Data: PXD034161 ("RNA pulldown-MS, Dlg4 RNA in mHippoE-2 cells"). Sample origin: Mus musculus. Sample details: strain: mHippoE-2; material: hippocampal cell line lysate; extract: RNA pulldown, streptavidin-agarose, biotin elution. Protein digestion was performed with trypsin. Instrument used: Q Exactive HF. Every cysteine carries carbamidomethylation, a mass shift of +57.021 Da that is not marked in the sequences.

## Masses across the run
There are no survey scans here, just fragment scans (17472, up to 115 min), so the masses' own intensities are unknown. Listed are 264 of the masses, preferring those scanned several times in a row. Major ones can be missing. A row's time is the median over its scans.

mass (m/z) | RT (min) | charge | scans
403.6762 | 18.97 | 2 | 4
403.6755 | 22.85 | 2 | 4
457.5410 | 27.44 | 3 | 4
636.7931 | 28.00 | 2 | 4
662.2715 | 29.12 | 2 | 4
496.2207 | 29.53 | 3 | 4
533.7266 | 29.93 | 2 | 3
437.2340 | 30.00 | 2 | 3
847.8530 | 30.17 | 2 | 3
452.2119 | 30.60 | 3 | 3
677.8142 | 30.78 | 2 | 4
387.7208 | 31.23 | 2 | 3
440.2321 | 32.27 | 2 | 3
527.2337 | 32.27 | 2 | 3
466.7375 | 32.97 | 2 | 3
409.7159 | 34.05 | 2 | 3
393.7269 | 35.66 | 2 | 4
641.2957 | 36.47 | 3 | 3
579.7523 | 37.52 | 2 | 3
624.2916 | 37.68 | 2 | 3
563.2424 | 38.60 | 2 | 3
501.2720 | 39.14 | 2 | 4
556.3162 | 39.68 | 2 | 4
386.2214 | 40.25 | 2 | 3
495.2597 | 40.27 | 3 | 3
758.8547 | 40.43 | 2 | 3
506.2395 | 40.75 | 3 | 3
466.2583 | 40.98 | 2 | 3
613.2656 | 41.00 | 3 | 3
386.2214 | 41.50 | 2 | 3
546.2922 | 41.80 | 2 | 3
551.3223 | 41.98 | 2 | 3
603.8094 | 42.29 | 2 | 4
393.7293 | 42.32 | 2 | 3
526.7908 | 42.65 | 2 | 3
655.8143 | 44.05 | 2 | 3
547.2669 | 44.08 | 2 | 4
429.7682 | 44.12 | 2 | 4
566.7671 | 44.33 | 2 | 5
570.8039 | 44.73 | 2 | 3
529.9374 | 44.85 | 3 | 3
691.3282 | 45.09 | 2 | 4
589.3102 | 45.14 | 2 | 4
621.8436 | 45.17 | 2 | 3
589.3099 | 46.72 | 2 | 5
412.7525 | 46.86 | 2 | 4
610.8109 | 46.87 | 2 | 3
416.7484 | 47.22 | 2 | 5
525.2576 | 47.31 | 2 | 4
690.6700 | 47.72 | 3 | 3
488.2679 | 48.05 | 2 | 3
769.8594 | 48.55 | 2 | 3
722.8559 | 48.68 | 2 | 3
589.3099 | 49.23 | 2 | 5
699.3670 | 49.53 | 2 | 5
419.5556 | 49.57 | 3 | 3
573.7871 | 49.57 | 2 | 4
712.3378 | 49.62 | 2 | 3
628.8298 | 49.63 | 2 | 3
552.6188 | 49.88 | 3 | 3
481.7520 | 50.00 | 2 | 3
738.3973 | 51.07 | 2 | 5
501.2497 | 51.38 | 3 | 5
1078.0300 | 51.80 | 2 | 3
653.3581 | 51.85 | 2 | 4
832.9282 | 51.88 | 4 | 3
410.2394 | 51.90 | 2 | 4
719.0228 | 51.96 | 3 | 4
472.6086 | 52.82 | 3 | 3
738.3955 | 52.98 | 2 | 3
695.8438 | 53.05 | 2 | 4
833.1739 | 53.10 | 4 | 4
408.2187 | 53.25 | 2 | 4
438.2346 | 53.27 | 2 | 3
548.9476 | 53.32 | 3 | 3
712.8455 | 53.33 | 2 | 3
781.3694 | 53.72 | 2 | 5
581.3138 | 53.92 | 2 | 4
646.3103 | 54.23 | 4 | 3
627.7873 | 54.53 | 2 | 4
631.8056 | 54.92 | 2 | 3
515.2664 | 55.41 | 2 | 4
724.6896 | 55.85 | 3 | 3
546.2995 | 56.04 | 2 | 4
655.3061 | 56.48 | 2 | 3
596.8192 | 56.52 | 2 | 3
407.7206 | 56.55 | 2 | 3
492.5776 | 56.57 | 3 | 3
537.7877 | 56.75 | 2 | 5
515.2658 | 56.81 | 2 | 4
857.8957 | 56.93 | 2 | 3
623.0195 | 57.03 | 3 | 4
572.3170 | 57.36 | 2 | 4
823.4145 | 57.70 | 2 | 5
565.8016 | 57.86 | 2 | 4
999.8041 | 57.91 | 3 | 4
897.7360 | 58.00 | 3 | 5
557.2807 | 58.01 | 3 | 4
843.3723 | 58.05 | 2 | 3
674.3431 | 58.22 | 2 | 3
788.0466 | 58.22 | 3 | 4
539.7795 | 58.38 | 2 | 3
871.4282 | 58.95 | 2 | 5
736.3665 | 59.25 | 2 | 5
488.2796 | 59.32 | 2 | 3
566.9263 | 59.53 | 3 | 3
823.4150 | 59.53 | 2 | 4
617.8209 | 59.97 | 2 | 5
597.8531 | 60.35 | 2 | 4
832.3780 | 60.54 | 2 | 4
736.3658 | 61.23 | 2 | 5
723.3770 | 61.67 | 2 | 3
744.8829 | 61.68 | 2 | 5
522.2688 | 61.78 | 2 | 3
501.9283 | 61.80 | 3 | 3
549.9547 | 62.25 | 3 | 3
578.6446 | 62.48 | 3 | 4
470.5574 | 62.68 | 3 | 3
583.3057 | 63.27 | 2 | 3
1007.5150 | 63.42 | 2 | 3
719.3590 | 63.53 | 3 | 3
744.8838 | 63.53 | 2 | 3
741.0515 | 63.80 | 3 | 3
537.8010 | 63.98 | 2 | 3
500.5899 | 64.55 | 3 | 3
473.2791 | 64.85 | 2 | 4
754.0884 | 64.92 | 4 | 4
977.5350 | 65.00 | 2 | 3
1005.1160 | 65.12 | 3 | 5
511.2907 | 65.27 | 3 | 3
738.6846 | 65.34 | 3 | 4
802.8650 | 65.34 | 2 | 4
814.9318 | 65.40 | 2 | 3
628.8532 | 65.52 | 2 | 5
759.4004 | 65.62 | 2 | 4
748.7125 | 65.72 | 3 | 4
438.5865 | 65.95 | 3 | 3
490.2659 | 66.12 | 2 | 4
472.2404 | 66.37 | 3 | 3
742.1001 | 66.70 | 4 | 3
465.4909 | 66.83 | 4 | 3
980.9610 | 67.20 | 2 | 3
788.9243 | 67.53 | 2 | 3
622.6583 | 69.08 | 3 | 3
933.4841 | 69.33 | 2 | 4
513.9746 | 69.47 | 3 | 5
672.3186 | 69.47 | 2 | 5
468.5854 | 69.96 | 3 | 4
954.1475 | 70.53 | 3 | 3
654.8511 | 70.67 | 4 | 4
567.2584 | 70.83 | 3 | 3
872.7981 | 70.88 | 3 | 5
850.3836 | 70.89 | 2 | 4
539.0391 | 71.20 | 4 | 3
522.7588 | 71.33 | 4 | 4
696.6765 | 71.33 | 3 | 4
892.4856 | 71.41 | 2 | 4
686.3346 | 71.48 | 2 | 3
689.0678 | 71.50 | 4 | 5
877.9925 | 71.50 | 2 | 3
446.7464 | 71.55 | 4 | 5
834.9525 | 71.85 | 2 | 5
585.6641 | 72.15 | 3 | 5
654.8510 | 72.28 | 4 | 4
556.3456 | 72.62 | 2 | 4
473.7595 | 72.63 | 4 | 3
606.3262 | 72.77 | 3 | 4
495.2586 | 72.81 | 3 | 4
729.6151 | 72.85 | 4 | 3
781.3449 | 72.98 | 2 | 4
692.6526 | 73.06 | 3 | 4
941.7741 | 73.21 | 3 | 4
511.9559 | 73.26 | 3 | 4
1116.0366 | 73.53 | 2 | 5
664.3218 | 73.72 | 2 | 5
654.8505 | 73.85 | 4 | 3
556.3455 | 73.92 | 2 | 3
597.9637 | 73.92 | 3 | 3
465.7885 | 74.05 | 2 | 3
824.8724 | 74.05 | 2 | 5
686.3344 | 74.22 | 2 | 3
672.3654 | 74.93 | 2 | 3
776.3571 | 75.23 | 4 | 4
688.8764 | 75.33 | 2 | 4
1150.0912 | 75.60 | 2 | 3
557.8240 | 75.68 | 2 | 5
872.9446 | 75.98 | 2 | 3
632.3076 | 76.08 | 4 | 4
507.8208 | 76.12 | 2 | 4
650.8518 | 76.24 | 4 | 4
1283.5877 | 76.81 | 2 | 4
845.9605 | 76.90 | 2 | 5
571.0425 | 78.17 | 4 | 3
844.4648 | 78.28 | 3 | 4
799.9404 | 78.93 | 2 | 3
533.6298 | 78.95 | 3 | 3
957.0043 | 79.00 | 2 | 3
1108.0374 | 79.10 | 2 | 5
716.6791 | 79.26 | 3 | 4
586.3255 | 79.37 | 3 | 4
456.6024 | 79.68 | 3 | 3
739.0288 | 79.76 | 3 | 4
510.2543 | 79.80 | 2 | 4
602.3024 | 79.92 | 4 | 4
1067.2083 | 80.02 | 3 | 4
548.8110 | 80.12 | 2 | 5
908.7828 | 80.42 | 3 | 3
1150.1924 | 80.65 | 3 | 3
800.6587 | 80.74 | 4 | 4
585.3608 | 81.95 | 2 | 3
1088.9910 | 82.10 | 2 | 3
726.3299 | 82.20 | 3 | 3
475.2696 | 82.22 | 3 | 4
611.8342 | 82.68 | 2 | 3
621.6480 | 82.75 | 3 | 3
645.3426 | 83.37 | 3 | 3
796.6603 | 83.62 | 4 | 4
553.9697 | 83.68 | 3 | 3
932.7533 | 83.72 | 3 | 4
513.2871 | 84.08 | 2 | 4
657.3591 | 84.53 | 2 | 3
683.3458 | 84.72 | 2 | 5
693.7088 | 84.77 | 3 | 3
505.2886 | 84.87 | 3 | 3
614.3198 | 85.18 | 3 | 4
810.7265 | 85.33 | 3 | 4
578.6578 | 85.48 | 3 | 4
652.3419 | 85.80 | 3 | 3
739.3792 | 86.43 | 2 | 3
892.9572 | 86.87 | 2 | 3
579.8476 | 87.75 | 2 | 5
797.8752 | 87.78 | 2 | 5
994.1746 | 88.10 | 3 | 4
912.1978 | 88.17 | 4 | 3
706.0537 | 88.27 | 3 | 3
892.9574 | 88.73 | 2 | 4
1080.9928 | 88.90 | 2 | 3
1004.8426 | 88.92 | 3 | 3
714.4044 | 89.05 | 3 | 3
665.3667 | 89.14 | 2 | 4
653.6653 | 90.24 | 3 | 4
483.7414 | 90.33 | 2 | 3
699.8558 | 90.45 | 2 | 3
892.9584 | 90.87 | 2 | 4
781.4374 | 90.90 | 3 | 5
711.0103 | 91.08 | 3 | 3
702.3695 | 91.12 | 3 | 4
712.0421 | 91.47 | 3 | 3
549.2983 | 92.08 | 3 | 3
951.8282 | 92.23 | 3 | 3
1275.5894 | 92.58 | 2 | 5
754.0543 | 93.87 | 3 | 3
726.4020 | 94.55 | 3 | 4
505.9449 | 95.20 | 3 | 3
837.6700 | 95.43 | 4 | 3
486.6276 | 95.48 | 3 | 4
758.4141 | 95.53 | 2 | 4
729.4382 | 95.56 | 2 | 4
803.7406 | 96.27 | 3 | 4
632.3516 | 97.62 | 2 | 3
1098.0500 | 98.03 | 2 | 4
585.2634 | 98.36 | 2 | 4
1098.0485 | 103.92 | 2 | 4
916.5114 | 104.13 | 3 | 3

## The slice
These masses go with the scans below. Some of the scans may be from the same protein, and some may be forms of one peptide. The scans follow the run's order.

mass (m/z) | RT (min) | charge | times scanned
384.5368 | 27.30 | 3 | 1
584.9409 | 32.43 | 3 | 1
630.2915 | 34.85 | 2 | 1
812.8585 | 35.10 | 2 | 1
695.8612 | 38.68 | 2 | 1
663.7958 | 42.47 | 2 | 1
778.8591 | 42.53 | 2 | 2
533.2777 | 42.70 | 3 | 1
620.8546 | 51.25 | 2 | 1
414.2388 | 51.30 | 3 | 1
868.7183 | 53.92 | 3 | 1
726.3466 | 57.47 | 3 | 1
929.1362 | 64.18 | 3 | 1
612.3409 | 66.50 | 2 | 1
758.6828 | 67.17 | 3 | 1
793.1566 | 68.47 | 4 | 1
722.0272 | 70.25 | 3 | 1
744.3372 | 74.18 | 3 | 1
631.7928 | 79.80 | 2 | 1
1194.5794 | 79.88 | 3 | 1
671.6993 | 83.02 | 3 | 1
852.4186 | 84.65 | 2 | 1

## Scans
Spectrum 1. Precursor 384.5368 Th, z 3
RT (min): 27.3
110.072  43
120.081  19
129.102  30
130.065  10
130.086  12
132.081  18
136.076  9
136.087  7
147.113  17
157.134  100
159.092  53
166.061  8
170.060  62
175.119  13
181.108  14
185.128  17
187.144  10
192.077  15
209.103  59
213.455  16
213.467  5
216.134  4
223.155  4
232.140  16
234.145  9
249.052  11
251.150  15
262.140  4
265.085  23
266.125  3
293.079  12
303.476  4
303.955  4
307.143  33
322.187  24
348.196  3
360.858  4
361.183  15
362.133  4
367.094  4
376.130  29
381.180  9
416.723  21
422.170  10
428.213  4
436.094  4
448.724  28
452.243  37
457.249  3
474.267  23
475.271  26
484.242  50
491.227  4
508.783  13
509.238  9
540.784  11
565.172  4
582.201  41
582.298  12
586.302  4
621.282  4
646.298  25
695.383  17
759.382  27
Marked peaks: 147.113: y_1, 234.145: y_2, 381.180: y_3, 509.238: y_4, 646.298: y_5, 759.382: y_6, 448.724: y_7(2+), 484.242: y_8(2+), 540.784: y_9(2+), 360.858: y_9(3+), 185.128: b_2, 322.187: b_6(2+), 129.102: y_1-H2O, 130.086: y_1-NH3, 216.134: y_2-H2O, 491.227: y_4-H2O, 582.298: y_5-CH4SO, 695.383: y_6-CH4SO, 416.723: y_7-CH4SO(2+), 452.243: y_8-CH4SO(2+), 508.783: y_9-CH4SO(2+), 157.134: a_2, 110.072: immonium H
Putative peptide: ALAHLHQM[Oxidation]SK [secure]
Source protein: ATP-dependent DNA helicase Q4 (Recql4, Q75NR7)

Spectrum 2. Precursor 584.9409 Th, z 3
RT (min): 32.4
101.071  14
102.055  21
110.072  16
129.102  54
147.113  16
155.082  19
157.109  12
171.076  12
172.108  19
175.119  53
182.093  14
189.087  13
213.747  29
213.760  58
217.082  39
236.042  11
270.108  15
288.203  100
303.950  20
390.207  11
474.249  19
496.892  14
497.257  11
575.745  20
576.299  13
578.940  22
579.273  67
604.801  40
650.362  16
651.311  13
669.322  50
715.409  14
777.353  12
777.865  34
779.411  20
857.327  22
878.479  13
Marked peaks: 147.113: y_1, 650.362: y_5, 779.411: y_6, 390.207: y_6(2+), 878.479: y_7, 497.257: y_8(2+), 604.801: y_10(2+), 669.322: y_11(2+), 777.353: y_13(2+), 129.102: y_1-H2O, 715.409: y_6-CH4SO, 182.093: b_2-H2O, 270.108: b_3-NH3, 857.327: b_8-H2O, 101.071: a_1, 172.108: a_2, 578.940: parent-H2O(3+), 579.273: parent-NH3(3+), 102.055: immonium E
Putative peptide: QASEENTDVETVM[Oxidation]RK [secure]
Source protein: Supervillin (Svil, Q8K4L3)

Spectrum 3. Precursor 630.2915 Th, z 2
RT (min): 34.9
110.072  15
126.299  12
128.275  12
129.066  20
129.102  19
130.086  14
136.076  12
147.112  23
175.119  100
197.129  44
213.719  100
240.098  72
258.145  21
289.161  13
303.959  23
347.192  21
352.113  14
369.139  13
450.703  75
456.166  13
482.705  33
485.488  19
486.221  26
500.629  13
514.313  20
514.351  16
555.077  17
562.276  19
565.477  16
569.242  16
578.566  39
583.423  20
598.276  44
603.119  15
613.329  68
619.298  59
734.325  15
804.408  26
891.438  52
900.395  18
Marked peaks: 147.112: y_1, 347.192: y_3, 804.408: y_7, 891.438: y_8, 240.098: b_2, 369.139: b_3, 456.166: b_4, 129.102: y_1-H2O, 130.086: y_1-NH3, 258.145: y_2-H2O, 352.113: b_3-NH3
Putative peptide: [Gln->pyro-Glu]-QQESSEQLAEK [secure]
Source protein: Supervillin (Svil, Q8K4L3)

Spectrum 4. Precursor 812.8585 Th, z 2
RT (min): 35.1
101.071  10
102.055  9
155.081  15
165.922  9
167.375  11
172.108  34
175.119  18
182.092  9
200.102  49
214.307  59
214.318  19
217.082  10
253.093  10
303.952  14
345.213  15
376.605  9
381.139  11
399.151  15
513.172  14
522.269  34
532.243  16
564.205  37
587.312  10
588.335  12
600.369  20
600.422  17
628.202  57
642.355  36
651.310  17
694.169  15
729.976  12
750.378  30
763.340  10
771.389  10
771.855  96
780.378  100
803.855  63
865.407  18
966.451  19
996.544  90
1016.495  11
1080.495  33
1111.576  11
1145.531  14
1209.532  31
Relative to scan 2, this peptide measures about 128.10 Da lighter. Moved by the same mass: scan 2's y_5 to 522.269 (y_4 here), y_6 to 651.310 (y_5 here), y_7 to 750.378 (y_6 here).
Marked peaks: 175.119: y_1, 522.269: y_4, 651.310: y_5, 750.378: y_6, 865.407: y_7, 966.451: y_8, 1080.495: y_9, 1209.532: y_10, 200.102: b_2, 587.312: y_5-CH4SO, 1016.495: y_9-CH4SO, 532.243: y_9-NH3(2+), 182.092: b_2-H2O, 399.151: b_4-NH3, 101.071: a_1, 172.108: a_2, 803.855: parent-H2O(2+), 102.055: immonium E
Putative peptide: QASEENTDVETVM[Oxidation]R [secure]
Source protein: Supervillin (Svil, Q8K4L3)

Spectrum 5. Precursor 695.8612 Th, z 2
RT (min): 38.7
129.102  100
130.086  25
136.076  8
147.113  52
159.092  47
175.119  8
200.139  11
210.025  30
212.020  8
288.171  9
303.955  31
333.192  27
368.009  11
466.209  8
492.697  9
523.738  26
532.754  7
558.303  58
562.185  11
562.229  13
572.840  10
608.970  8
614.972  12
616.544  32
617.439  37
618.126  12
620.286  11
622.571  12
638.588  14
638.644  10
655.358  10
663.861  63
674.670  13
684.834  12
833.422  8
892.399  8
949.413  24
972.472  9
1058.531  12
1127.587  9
Marked peaks: 147.113: y_1, 333.192: y_2, 558.303: y_5, 200.139: b_2, 833.422: b_8, 1058.531: b_11, 129.102: y_1-H2O, 130.086: y_1-NH3, 1127.587: y_11-CH4SO, 663.861: parent-CH4SO(2+), 159.092: immonium W
Putative peptide: KASVQM[Oxidation]ATPGAWK [probable]
Source protein: Supervillin (Svil, Q8K4L3)

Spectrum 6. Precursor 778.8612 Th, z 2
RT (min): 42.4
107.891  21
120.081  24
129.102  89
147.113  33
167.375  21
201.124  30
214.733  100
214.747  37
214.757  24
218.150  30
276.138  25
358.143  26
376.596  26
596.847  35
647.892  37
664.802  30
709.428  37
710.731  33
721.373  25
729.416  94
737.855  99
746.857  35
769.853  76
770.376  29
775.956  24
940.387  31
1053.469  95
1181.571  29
Marked peaks: 147.113: y_1, 218.150: y_2, 940.387: y_8, 1053.469: y_9, 1181.571: y_10, 664.802: y_11(2+), 129.102: y_1-H2O, 358.143: b_3-H2O, 201.124: a_2, 746.857: parent-CH4SO(2+), 769.853: parent-H2O(2+), 120.081: immonium F
Putative peptide: EVM[Oxidation]KLDDDETFAK [secure]
Source protein: Supervillin (Svil, Q8K4L3)

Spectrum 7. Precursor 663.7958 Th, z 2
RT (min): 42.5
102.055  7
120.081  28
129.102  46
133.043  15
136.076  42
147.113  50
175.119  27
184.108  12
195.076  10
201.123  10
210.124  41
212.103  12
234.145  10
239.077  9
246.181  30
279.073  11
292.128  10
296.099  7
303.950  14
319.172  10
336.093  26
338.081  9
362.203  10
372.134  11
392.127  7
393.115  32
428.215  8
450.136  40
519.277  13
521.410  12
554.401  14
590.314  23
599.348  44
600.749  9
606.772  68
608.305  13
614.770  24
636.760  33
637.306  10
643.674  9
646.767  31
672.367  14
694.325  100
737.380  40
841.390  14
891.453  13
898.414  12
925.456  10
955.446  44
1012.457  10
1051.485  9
Marked peaks: 147.113: y_1, 246.181: y_2, 519.277: y_5, 590.314: y_6, 737.380: y_7, 955.446: y_9, 606.772: y_11(2+), 212.103: b_2, 372.134: b_3, 129.102: y_1-H2O, 891.453: y_9-CH4SO, 1051.485: y_10-CH4SO, 195.076: b_2-NH3, 184.108: a_2, 102.055: immonium E, 120.081: immonium F, 133.043: immonium C(cam)
Putative peptide: NPCAM[Oxidation]FASGEVK [secure]
Source protein: Supervillin (Svil, Q8K4L3)

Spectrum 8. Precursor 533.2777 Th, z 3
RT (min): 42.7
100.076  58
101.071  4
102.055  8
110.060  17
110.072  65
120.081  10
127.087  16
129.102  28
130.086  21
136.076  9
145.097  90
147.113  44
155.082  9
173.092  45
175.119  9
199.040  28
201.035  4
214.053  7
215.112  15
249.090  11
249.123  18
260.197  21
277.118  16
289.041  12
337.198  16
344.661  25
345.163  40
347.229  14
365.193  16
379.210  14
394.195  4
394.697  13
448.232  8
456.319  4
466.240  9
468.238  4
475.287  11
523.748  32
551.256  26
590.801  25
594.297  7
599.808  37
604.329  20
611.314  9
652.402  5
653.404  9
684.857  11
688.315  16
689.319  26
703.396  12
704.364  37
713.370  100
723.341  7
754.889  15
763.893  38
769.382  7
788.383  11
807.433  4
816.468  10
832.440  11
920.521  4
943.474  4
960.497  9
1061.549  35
Marked peaks: 147.113: y_1, 260.197: y_2, 347.229: y_3, 475.287: y_4, 604.329: y_5, 703.396: y_6, 832.440: y_7, 960.497: y_8, 1061.549: y_9, 599.808: y_10(2+), 684.857: y_12(2+), 713.370: y_13(2+), 763.893: y_14(2+), 173.092: b_2, 129.102: y_1-H2O, 130.086: y_1-NH3, 943.474: y_8-NH3, 590.801: y_10-H2O(2+), 704.364: y_13-H2O(2+), 754.889: y_14-H2O(2+), 155.082: b_2-H2O, 145.097: a_2, 365.193: internal GGLH, 101.071: immonium Q, 102.055: immonium E, 110.072: immonium H
Putative peptide: ATGGLHTQEVEQSLK [secure]
Source protein: Supervillin (Svil, Q8K4L3)

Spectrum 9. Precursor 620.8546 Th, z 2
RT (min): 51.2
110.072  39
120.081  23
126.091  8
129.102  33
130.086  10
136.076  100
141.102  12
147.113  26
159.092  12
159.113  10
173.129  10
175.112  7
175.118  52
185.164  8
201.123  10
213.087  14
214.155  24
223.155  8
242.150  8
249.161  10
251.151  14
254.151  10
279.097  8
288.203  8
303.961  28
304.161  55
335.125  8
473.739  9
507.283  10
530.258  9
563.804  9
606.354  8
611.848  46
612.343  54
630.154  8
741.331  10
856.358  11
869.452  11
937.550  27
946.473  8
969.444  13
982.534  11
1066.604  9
Marked peaks: 175.118: y_1, 304.161: y_2, 530.258: y_4, 242.150: b_2, 937.550: b_8, 1066.604: b_9, 869.452: y_7-NH3, 982.534: y_8-NH3, 214.155: a_2, 611.848: parent-H2O(2+), 612.343: parent-NH3(2+)
Putative peptide: QLLSLRPEER [probable]
Source protein: ATP-dependent DNA helicase Q4 (Recql4, Q75NR7)

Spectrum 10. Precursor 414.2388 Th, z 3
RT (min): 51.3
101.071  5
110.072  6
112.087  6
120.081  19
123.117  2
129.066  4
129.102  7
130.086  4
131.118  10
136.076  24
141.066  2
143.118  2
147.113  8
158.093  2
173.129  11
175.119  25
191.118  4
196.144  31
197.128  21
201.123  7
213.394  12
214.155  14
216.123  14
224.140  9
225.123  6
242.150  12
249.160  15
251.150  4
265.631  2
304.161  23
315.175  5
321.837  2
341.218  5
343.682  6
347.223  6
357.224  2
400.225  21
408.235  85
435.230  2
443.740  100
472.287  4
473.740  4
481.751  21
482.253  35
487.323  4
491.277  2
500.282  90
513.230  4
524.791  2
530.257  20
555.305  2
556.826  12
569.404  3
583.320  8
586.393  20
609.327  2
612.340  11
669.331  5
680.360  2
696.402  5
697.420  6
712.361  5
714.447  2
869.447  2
Same neutral mass as scan 9, in a different charge state and at about the same time. The peaks in common include scan 9's b_2, y_1, y_2 and y_4.
Marked peaks: 175.119: y_1, 304.161: y_2, 530.257: y_4, 265.631: y_4(2+), 343.682: y_5(2+), 400.225: y_6(2+), 443.740: y_7(2+), 500.282: y_8(2+), 556.826: y_9(2+), 242.150: b_2, 158.093: y_1-NH3, 513.230: y_4-NH3, 669.331: y_5-NH3, 869.447: y_7-NH3, 435.230: y_7-NH3(2+), 491.277: y_8-H2O(2+), 224.140: b_2-H2O, 225.123: b_2-NH3, 347.223: b_6-H2O(2+), 524.791: b_9-H2O(2+), 101.071: a_1, 214.155: a_2, 408.235: parent-H2O(3+), 173.129: internal LS-CO, 201.123: internal LS, 357.224: internal SLR, 112.087: immonium R-NH3
Putative peptide: QLLSLRPEER [secure]
Source protein: ATP-dependent DNA helicase Q4 (Recql4, Q75NR7)

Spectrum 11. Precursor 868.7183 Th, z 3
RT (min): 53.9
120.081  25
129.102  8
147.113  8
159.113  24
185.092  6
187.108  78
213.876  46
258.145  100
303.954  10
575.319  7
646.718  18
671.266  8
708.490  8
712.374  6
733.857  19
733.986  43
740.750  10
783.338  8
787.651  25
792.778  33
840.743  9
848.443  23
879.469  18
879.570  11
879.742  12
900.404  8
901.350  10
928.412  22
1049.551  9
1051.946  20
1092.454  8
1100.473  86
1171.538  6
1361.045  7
Marked peaks: 147.113: y_1, 575.319: y_5, 712.374: y_6, 1171.538: y_10, 928.412: y_16(2+), 1051.946: y_18(2+), 1100.473: y_19(2+), 187.108: b_2, 258.145: b_3, 129.102: y_1-H2O, 159.113: a_2, 185.092: internal PS, 120.081: immonium F
Putative peptide: SVAFPSCGPCLEQSNEEHSNQVK [probable]
Source protein: ATP-dependent DNA helicase Q4 (Recql4, Q75NR7)

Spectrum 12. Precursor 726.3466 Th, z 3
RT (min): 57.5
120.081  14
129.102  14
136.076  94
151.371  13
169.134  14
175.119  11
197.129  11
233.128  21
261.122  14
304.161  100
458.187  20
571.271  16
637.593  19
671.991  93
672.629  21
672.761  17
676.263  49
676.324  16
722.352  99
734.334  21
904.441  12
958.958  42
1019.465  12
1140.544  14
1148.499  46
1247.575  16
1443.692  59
Marked peaks: 175.119: y_1, 304.161: y_2, 904.441: y_7, 1019.465: y_8, 1148.499: y_9, 1247.575: y_10, 1443.692: y_12, 722.352: y_12(2+), 958.958: y_17(2+), 671.991: y_18(3+), 261.122: b_2, 734.334: b_7, 233.128: a_2, 169.134: internal PV-CO, 197.129: internal PV, 458.187: internal PSGSE, 571.271: internal PSGSEI, 136.076: immonium Y
Putative peptide: YPSGSEIPVVEDEEKVDER [probable]
Source protein: Supervillin (Svil, Q8K4L3)

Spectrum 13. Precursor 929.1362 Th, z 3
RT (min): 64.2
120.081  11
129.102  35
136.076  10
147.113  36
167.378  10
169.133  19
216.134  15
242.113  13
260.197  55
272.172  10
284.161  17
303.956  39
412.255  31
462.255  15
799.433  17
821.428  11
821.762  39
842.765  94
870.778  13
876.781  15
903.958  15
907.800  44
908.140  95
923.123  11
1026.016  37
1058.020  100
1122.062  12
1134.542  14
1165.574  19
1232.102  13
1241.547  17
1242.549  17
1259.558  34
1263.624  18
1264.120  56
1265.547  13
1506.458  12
Marked peaks: 147.113: y_1, 260.197: y_2, 462.255: y_4, 1058.020: y_18(2+), 1122.062: y_19(2+), 1165.574: y_20(2+), 842.765: y_22(3+), 903.958: b_17(2+), 1263.624: b_23(2+), 129.102: y_1-H2O, 1026.016: y_18-CH4SO(2+), 242.113: b_3-H2O, 907.800: parent-CH4SO(3+), 923.123: parent-H2O(3+), 284.161: internal PVS, 412.255: internal PVSK, 908.140: parent-CH4SO(3+) M+1
Putative peptide: GTTPVSKPLEDIEARPDM[Oxidation]QLESDLK [probable]
Source protein: Supervillin (Svil, Q8K4L3)

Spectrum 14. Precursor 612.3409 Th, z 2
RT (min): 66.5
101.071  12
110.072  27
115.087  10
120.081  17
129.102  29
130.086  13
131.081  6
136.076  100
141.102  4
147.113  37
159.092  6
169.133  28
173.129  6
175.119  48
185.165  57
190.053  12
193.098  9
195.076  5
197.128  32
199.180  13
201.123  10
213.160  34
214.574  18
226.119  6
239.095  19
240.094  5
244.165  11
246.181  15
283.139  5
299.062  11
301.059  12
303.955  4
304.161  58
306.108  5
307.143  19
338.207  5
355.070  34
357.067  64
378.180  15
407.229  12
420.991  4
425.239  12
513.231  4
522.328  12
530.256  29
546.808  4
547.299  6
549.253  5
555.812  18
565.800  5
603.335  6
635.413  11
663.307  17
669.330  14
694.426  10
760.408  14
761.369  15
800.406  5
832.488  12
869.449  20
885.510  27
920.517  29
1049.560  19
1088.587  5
Relative to scan 10, this peptide measures about 17.03 Da lighter. The peaks in common include scan 10's y_1, y_2 and y_4.
Marked peaks: 175.119: y_1, 304.161: y_2, 530.256: y_4, 338.207: b_3, 425.239: b_4, 694.426: b_6, 920.517: b_8, 1049.560: b_9, 513.231: y_4-NH3, 669.330: y_5-NH3, 869.449: y_7-NH3, 407.229: b_4-H2O, 197.128: a_2, 603.335: parent-H2O(2+), 101.071: immonium Q
Putative peptide: [Gln->pyro-Glu]-QLLSLRPEER [secure]
Source protein: ATP-dependent DNA helicase Q4 (Recql4, Q75NR7)

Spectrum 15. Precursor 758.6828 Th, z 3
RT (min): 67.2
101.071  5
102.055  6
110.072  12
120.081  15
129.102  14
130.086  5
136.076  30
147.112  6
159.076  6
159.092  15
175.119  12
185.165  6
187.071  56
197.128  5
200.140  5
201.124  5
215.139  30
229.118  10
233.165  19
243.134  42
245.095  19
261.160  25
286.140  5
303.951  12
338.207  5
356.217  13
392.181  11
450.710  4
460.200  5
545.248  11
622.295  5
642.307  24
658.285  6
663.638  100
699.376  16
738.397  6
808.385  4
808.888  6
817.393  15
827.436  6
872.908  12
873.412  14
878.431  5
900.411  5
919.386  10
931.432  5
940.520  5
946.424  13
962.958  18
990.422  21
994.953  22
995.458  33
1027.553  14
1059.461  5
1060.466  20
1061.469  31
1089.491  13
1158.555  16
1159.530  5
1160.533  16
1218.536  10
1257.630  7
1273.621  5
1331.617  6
Marked peaks: 175.119: y_1, 622.295: y_5, 919.386: y_7, 460.200: y_7(2+), 990.422: y_8, 1089.491: y_9, 545.248: y_9(2+), 1218.536: y_10, 1331.617: y_11, 808.385: y_14(2+), 872.908: y_15(2+), 946.424: y_16(2+), 994.953: y_17(2+), 663.638: y_17(3+), 187.071: b_2, 286.140: b_3, 962.958: y_17-CH4SO(2+), 159.076: a_2, 338.207: internal LLE-H2O, 356.217: internal LLE, 658.285: internal PM[Oxidation]EGNL, 102.055: immonium E, 110.072: immonium H, 808.888: y_14(2+) M+1, 873.412: y_15(2+) M+1, 995.458: y_17(2+) M+1
Putative peptide: GEVPM[Oxidation]EGNLLEVACHCSSLR [secure]
Source protein: Supervillin (Svil, Q8K4L3)
Probable second peptide in the scan: DLYVSIQPVQEAR, 2+, precursor 759.40. Ions: 229.118: b_2, 392.181: b_3, 699.376: y_6, 827.436: y_7, 940.520: y_8, 1027.553: y_9

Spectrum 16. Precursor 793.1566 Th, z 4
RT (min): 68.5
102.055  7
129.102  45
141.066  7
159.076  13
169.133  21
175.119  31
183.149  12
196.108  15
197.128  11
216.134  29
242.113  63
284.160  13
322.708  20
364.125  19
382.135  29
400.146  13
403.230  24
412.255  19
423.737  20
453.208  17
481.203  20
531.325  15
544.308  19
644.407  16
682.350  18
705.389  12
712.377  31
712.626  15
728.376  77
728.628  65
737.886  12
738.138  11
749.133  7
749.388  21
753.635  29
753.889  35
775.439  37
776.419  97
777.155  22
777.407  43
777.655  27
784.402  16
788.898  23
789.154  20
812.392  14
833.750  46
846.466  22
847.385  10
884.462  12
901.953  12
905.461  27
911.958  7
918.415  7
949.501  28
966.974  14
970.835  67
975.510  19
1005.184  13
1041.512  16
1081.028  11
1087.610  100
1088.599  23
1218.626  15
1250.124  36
Relative to scan 13, this peptide measures about 384.21 Da heavier. Moved by the same mass, divided by the ion's charge: that scan's y_1 to 531.325 (y_4 here), y_2 to 644.407 (y_5 here), y_4 to 846.466 (y_7 here), y_18(2+) to 1250.124 (y_21(2+) here), y_22(3+) to 970.835 (y_25(3+) here).
Marked peaks: 175.119: y_1, 403.230: y_3, 531.325: y_4, 644.407: y_5, 322.708: y_5(2+), 846.466: y_7, 423.737: y_7(2+), 975.510: y_8, 1088.599: y_9, 682.350: y_11(2+), 901.953: y_15(2+), 1250.124: y_21(2+), 833.750: y_21(3+), 905.461: y_23(3+), 970.835: y_25(3+), 728.376: y_25(4+), 753.635: y_26(4+), 159.076: b_2, 1041.512: b_19(2+), 141.066: b_2-H2O, 242.113: b_3-H2O, 777.155: parent-CH4SO(4+), 788.898: parent-NH3(4+), 284.160: internal PVS, 412.255: internal PVSK, 102.055: immonium E, 728.628: y_25(4+) M+1, 753.889: y_26(4+) M+1, 777.407: parent-CH4SO(4+) M+1, 777.655: parent-CH4SO(4+) M+2, 789.154: parent-NH3(4+) M+1
Putative peptide: GTTPVSKPLEDIEARPDM[Oxidation]QLESDLKLDR [probable]
Source protein: Supervillin (Svil, Q8K4L3)

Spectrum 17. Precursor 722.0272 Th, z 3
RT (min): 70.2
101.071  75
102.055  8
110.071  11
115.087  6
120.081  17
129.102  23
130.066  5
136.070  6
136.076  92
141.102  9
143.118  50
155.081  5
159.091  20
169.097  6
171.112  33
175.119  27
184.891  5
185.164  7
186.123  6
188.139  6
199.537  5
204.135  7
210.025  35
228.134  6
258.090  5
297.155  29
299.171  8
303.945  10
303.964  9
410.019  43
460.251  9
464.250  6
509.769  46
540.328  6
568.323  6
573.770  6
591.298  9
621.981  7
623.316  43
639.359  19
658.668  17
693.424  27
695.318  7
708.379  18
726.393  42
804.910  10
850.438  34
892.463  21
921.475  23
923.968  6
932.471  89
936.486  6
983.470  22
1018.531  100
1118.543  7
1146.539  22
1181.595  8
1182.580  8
Marked peaks: 175.119: y_1, 460.251: y_4, 623.316: y_5, 850.438: y_7, 921.475: y_8, 1018.531: y_9, 509.769: y_9(2+), 1181.595: y_10, 591.298: y_10(2+), 568.323: b_5, 639.359: b_6, 726.393: b_7, 983.470: b_9, 1146.539: b_10, 573.770: b_10(2+), 708.379: b_7-H2O, 540.328: a_5, 1118.543: a_10, 141.102: internal PA-CO, 143.118: internal GI-CO, 169.097: internal PA, 171.112: internal GI, 228.134: internal QV, 258.090: internal PC, 297.155: internal PAQ, 299.171: internal AQV, 101.071: immonium Q, 110.071: immonium H, 120.081: immonium F, 136.076: immonium Y
Putative peptide: IFHGIASPCYPAQVYGLDR [secure]
Source protein: ATP-dependent DNA helicase Q4 (Recql4, Q75NR7)

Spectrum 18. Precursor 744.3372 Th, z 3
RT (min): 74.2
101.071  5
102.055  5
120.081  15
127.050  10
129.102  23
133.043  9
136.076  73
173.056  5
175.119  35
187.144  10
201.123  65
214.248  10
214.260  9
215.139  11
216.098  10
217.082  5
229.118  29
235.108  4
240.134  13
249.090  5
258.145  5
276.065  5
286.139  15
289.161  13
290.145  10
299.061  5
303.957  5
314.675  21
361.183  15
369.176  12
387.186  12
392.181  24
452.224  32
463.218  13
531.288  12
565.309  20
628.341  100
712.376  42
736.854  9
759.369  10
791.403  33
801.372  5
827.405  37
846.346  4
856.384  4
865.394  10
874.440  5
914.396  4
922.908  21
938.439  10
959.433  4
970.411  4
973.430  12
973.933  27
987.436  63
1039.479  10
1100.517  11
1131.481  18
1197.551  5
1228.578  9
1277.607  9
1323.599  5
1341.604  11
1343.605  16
Marked peaks: 175.119: y_1, 289.161: y_2, 452.224: y_3, 565.309: y_4, 712.376: y_5, 827.405: y_6, 987.436: y_7, 1100.517: y_8, 1228.578: y_9, 1343.605: y_10, 865.394: y_13(2+), 922.908: y_14(2+), 973.430: y_15(2+), 173.056: b_2, 286.139: b_3, 387.186: b_4, 1131.481: b_10, 970.411: y_7-NH3, 856.384: y_13-H2O(2+), 914.396: y_14-NH3(2+), 369.176: b_4-H2O, 258.145: a_3, 187.144: internal LT-CO, 201.123: internal DL-CO, 215.139: internal LT, 217.082: internal TD, 229.118: internal DL, 276.065: internal CD, 101.071: immonium Q, 102.055: immonium E, 120.081: immonium F, 133.043: immonium C(cam), 136.076: immonium Y, 973.933: y_15(2+) M+1
Putative peptide: GDLTDEEKDQICDFLYNR [secure]
Source protein: ATP-dependent DNA helicase Q4 (Recql4, Q75NR7)

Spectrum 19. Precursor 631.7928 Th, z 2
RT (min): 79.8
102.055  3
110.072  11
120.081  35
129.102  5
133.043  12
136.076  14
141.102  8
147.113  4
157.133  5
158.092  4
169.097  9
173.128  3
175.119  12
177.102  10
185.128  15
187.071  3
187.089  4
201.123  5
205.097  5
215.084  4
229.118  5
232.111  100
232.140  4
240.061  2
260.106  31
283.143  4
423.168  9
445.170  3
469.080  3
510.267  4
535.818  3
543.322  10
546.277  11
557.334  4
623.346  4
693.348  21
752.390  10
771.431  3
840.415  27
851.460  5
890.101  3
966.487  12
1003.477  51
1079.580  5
Marked peaks: 175.119: y_1, 232.140: y_2, 546.277: y_4, 693.348: y_5, 840.415: y_6, 1003.477: y_7, 260.106: b_2, 423.168: b_3, 158.092: y_1-NH3, 133.043: a_1, 232.111: a_2, 120.081: immonium F, 136.076: immonium Y
Putative peptide: CVYFFWQGR [secure]
Source protein: Supervillin (Svil, Q8K4L3)

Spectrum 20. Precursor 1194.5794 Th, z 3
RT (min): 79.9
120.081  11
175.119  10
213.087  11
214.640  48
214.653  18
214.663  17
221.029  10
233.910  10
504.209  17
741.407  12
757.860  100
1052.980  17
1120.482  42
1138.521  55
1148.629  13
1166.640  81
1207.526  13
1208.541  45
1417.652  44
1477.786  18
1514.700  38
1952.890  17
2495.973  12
Marked peaks: 175.119: y_1, 1120.482: y_9, 1207.526: y_10, 1417.652: y_12, 1514.700: y_13, 757.860: y_13(2+), 1052.980: y_19(2+), 1208.541: y_22(2+), 741.407: b_7, 1166.640: b_11, 1477.786: b_14, 1148.629: b_11-H2O, 213.087: internal PD, 504.209: internal PSFGD, 120.081: immonium F
Putative peptide: LAALKDEPQTVPDVPSFGDSPPLSPIDM[Oxidation]DTQER [probable]
Source protein: Transcription factor JunD (Jund, P15066)

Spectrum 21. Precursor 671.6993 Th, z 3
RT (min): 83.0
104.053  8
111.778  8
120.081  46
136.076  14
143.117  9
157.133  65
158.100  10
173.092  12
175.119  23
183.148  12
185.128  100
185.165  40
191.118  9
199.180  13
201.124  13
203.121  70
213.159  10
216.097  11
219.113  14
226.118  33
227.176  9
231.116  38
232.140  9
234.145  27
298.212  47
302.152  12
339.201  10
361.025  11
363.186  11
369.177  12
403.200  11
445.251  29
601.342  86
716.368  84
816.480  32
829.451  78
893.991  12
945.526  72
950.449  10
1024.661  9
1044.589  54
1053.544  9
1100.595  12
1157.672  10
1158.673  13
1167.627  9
Marked peaks: 175.119: y_1, 232.140: y_2, 445.251: y_4, 601.342: y_6, 716.368: y_7, 829.451: y_8, 1100.595: y_11, 231.116: b_2, 302.152: b_3, 403.200: b_4, 1053.544: b_11-H2O, 203.121: a_2, 339.201: internal PQI, 104.053: immonium M
Putative peptide: MVATPQITAGTILDGVNVGR [secure]
Source protein: Supervillin (Svil, Q8K4L3)

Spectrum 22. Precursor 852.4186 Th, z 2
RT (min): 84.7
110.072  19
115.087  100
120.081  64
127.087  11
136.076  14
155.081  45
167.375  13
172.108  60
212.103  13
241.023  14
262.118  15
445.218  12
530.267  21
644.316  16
Marked peaks: 530.267: b_4, 644.316: b_5
Putative peptide: [Acetyl]-MKDLNRTGPCLNSR [outside chance]
Source protein: TBC1 domain family member 9 (Tbc1d9, Q6PGG9), if the peptide is right

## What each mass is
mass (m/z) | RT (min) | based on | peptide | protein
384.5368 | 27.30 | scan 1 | ALAHLHQM[Oxidation]SK | Recql4
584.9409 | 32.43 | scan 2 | QASEENTDVETVM[Oxidation]RK | Svil
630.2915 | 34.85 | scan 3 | [Gln->pyro-Glu]-QQESSEQLAEK | Svil
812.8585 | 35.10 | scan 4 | QASEENTDVETVM[Oxidation]R | Svil
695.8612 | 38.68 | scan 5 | KASVQM[Oxidation]ATPGAWK | Svil
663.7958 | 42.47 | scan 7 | NPCAM[Oxidation]FASGEVK | Svil
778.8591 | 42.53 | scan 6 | EVM[Oxidation]KLDDDETFAK | Svil
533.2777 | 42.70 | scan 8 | ATGGLHTQEVEQSLK | Svil
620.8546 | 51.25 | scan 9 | QLLSLRPEER | Recql4
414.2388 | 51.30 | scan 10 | QLLSLRPEER | Recql4
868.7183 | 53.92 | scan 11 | SVAFPSCGPCLEQSNEEHSNQVK | Recql4
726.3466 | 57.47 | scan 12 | YPSGSEIPVVEDEEKVDER | Svil
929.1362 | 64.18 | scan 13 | GTTPVSKPLEDIEARPDM[Oxidation]QLESDLK | Svil
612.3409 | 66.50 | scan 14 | [Gln->pyro-Glu]-QLLSLRPEER | Recql4
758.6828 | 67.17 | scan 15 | GEVPM[Oxidation]EGNLLEVACHCSSLR | Svil
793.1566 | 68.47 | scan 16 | GTTPVSKPLEDIEARPDM[Oxidation]QLESDLKLDR | Svil
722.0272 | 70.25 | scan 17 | IFHGIASPCYPAQVYGLDR | Recql4
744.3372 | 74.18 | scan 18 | GDLTDEEKDQICDFLYNR | Recql4
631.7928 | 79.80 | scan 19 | CVYFFWQGR | Svil
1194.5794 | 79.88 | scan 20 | LAALKDEPQTVPDVPSFGDSPPLSPIDM[Oxidation]DTQER | Jund
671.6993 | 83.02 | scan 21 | MVATPQITAGTILDGVNVGR | Svil
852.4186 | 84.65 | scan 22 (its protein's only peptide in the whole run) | [Acetyl]-MKDLNRTGPCLNSR (only a guess) | Tbc1d9, if the peptide is right (rests on one peptide)

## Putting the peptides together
- Scans 1, 9, 10, 11, 14, 17 and 18: 5 peptides of ATP-dependent DNA helicase Q4 (Recql4, Q75NR7). These scans cover residues 1050-1067, 1075-1084, 1088-1110, 1153-1162 and 1171-1189 of its 1216 residues.
- Scans 2, 3, 4, 5, 6, 7, 8, 12, 13, 15, 16, 19 and 21: 13 peptides of Supervillin (Svil, Q8K4L3). These scans cover residues 630-648, 995-1009, 1029-1052, 1056-1067, 1112-1126, 1198-1225, 1254-1266, 1671-1690, 1767-1775 and 1844-1863 of its 2170 residues.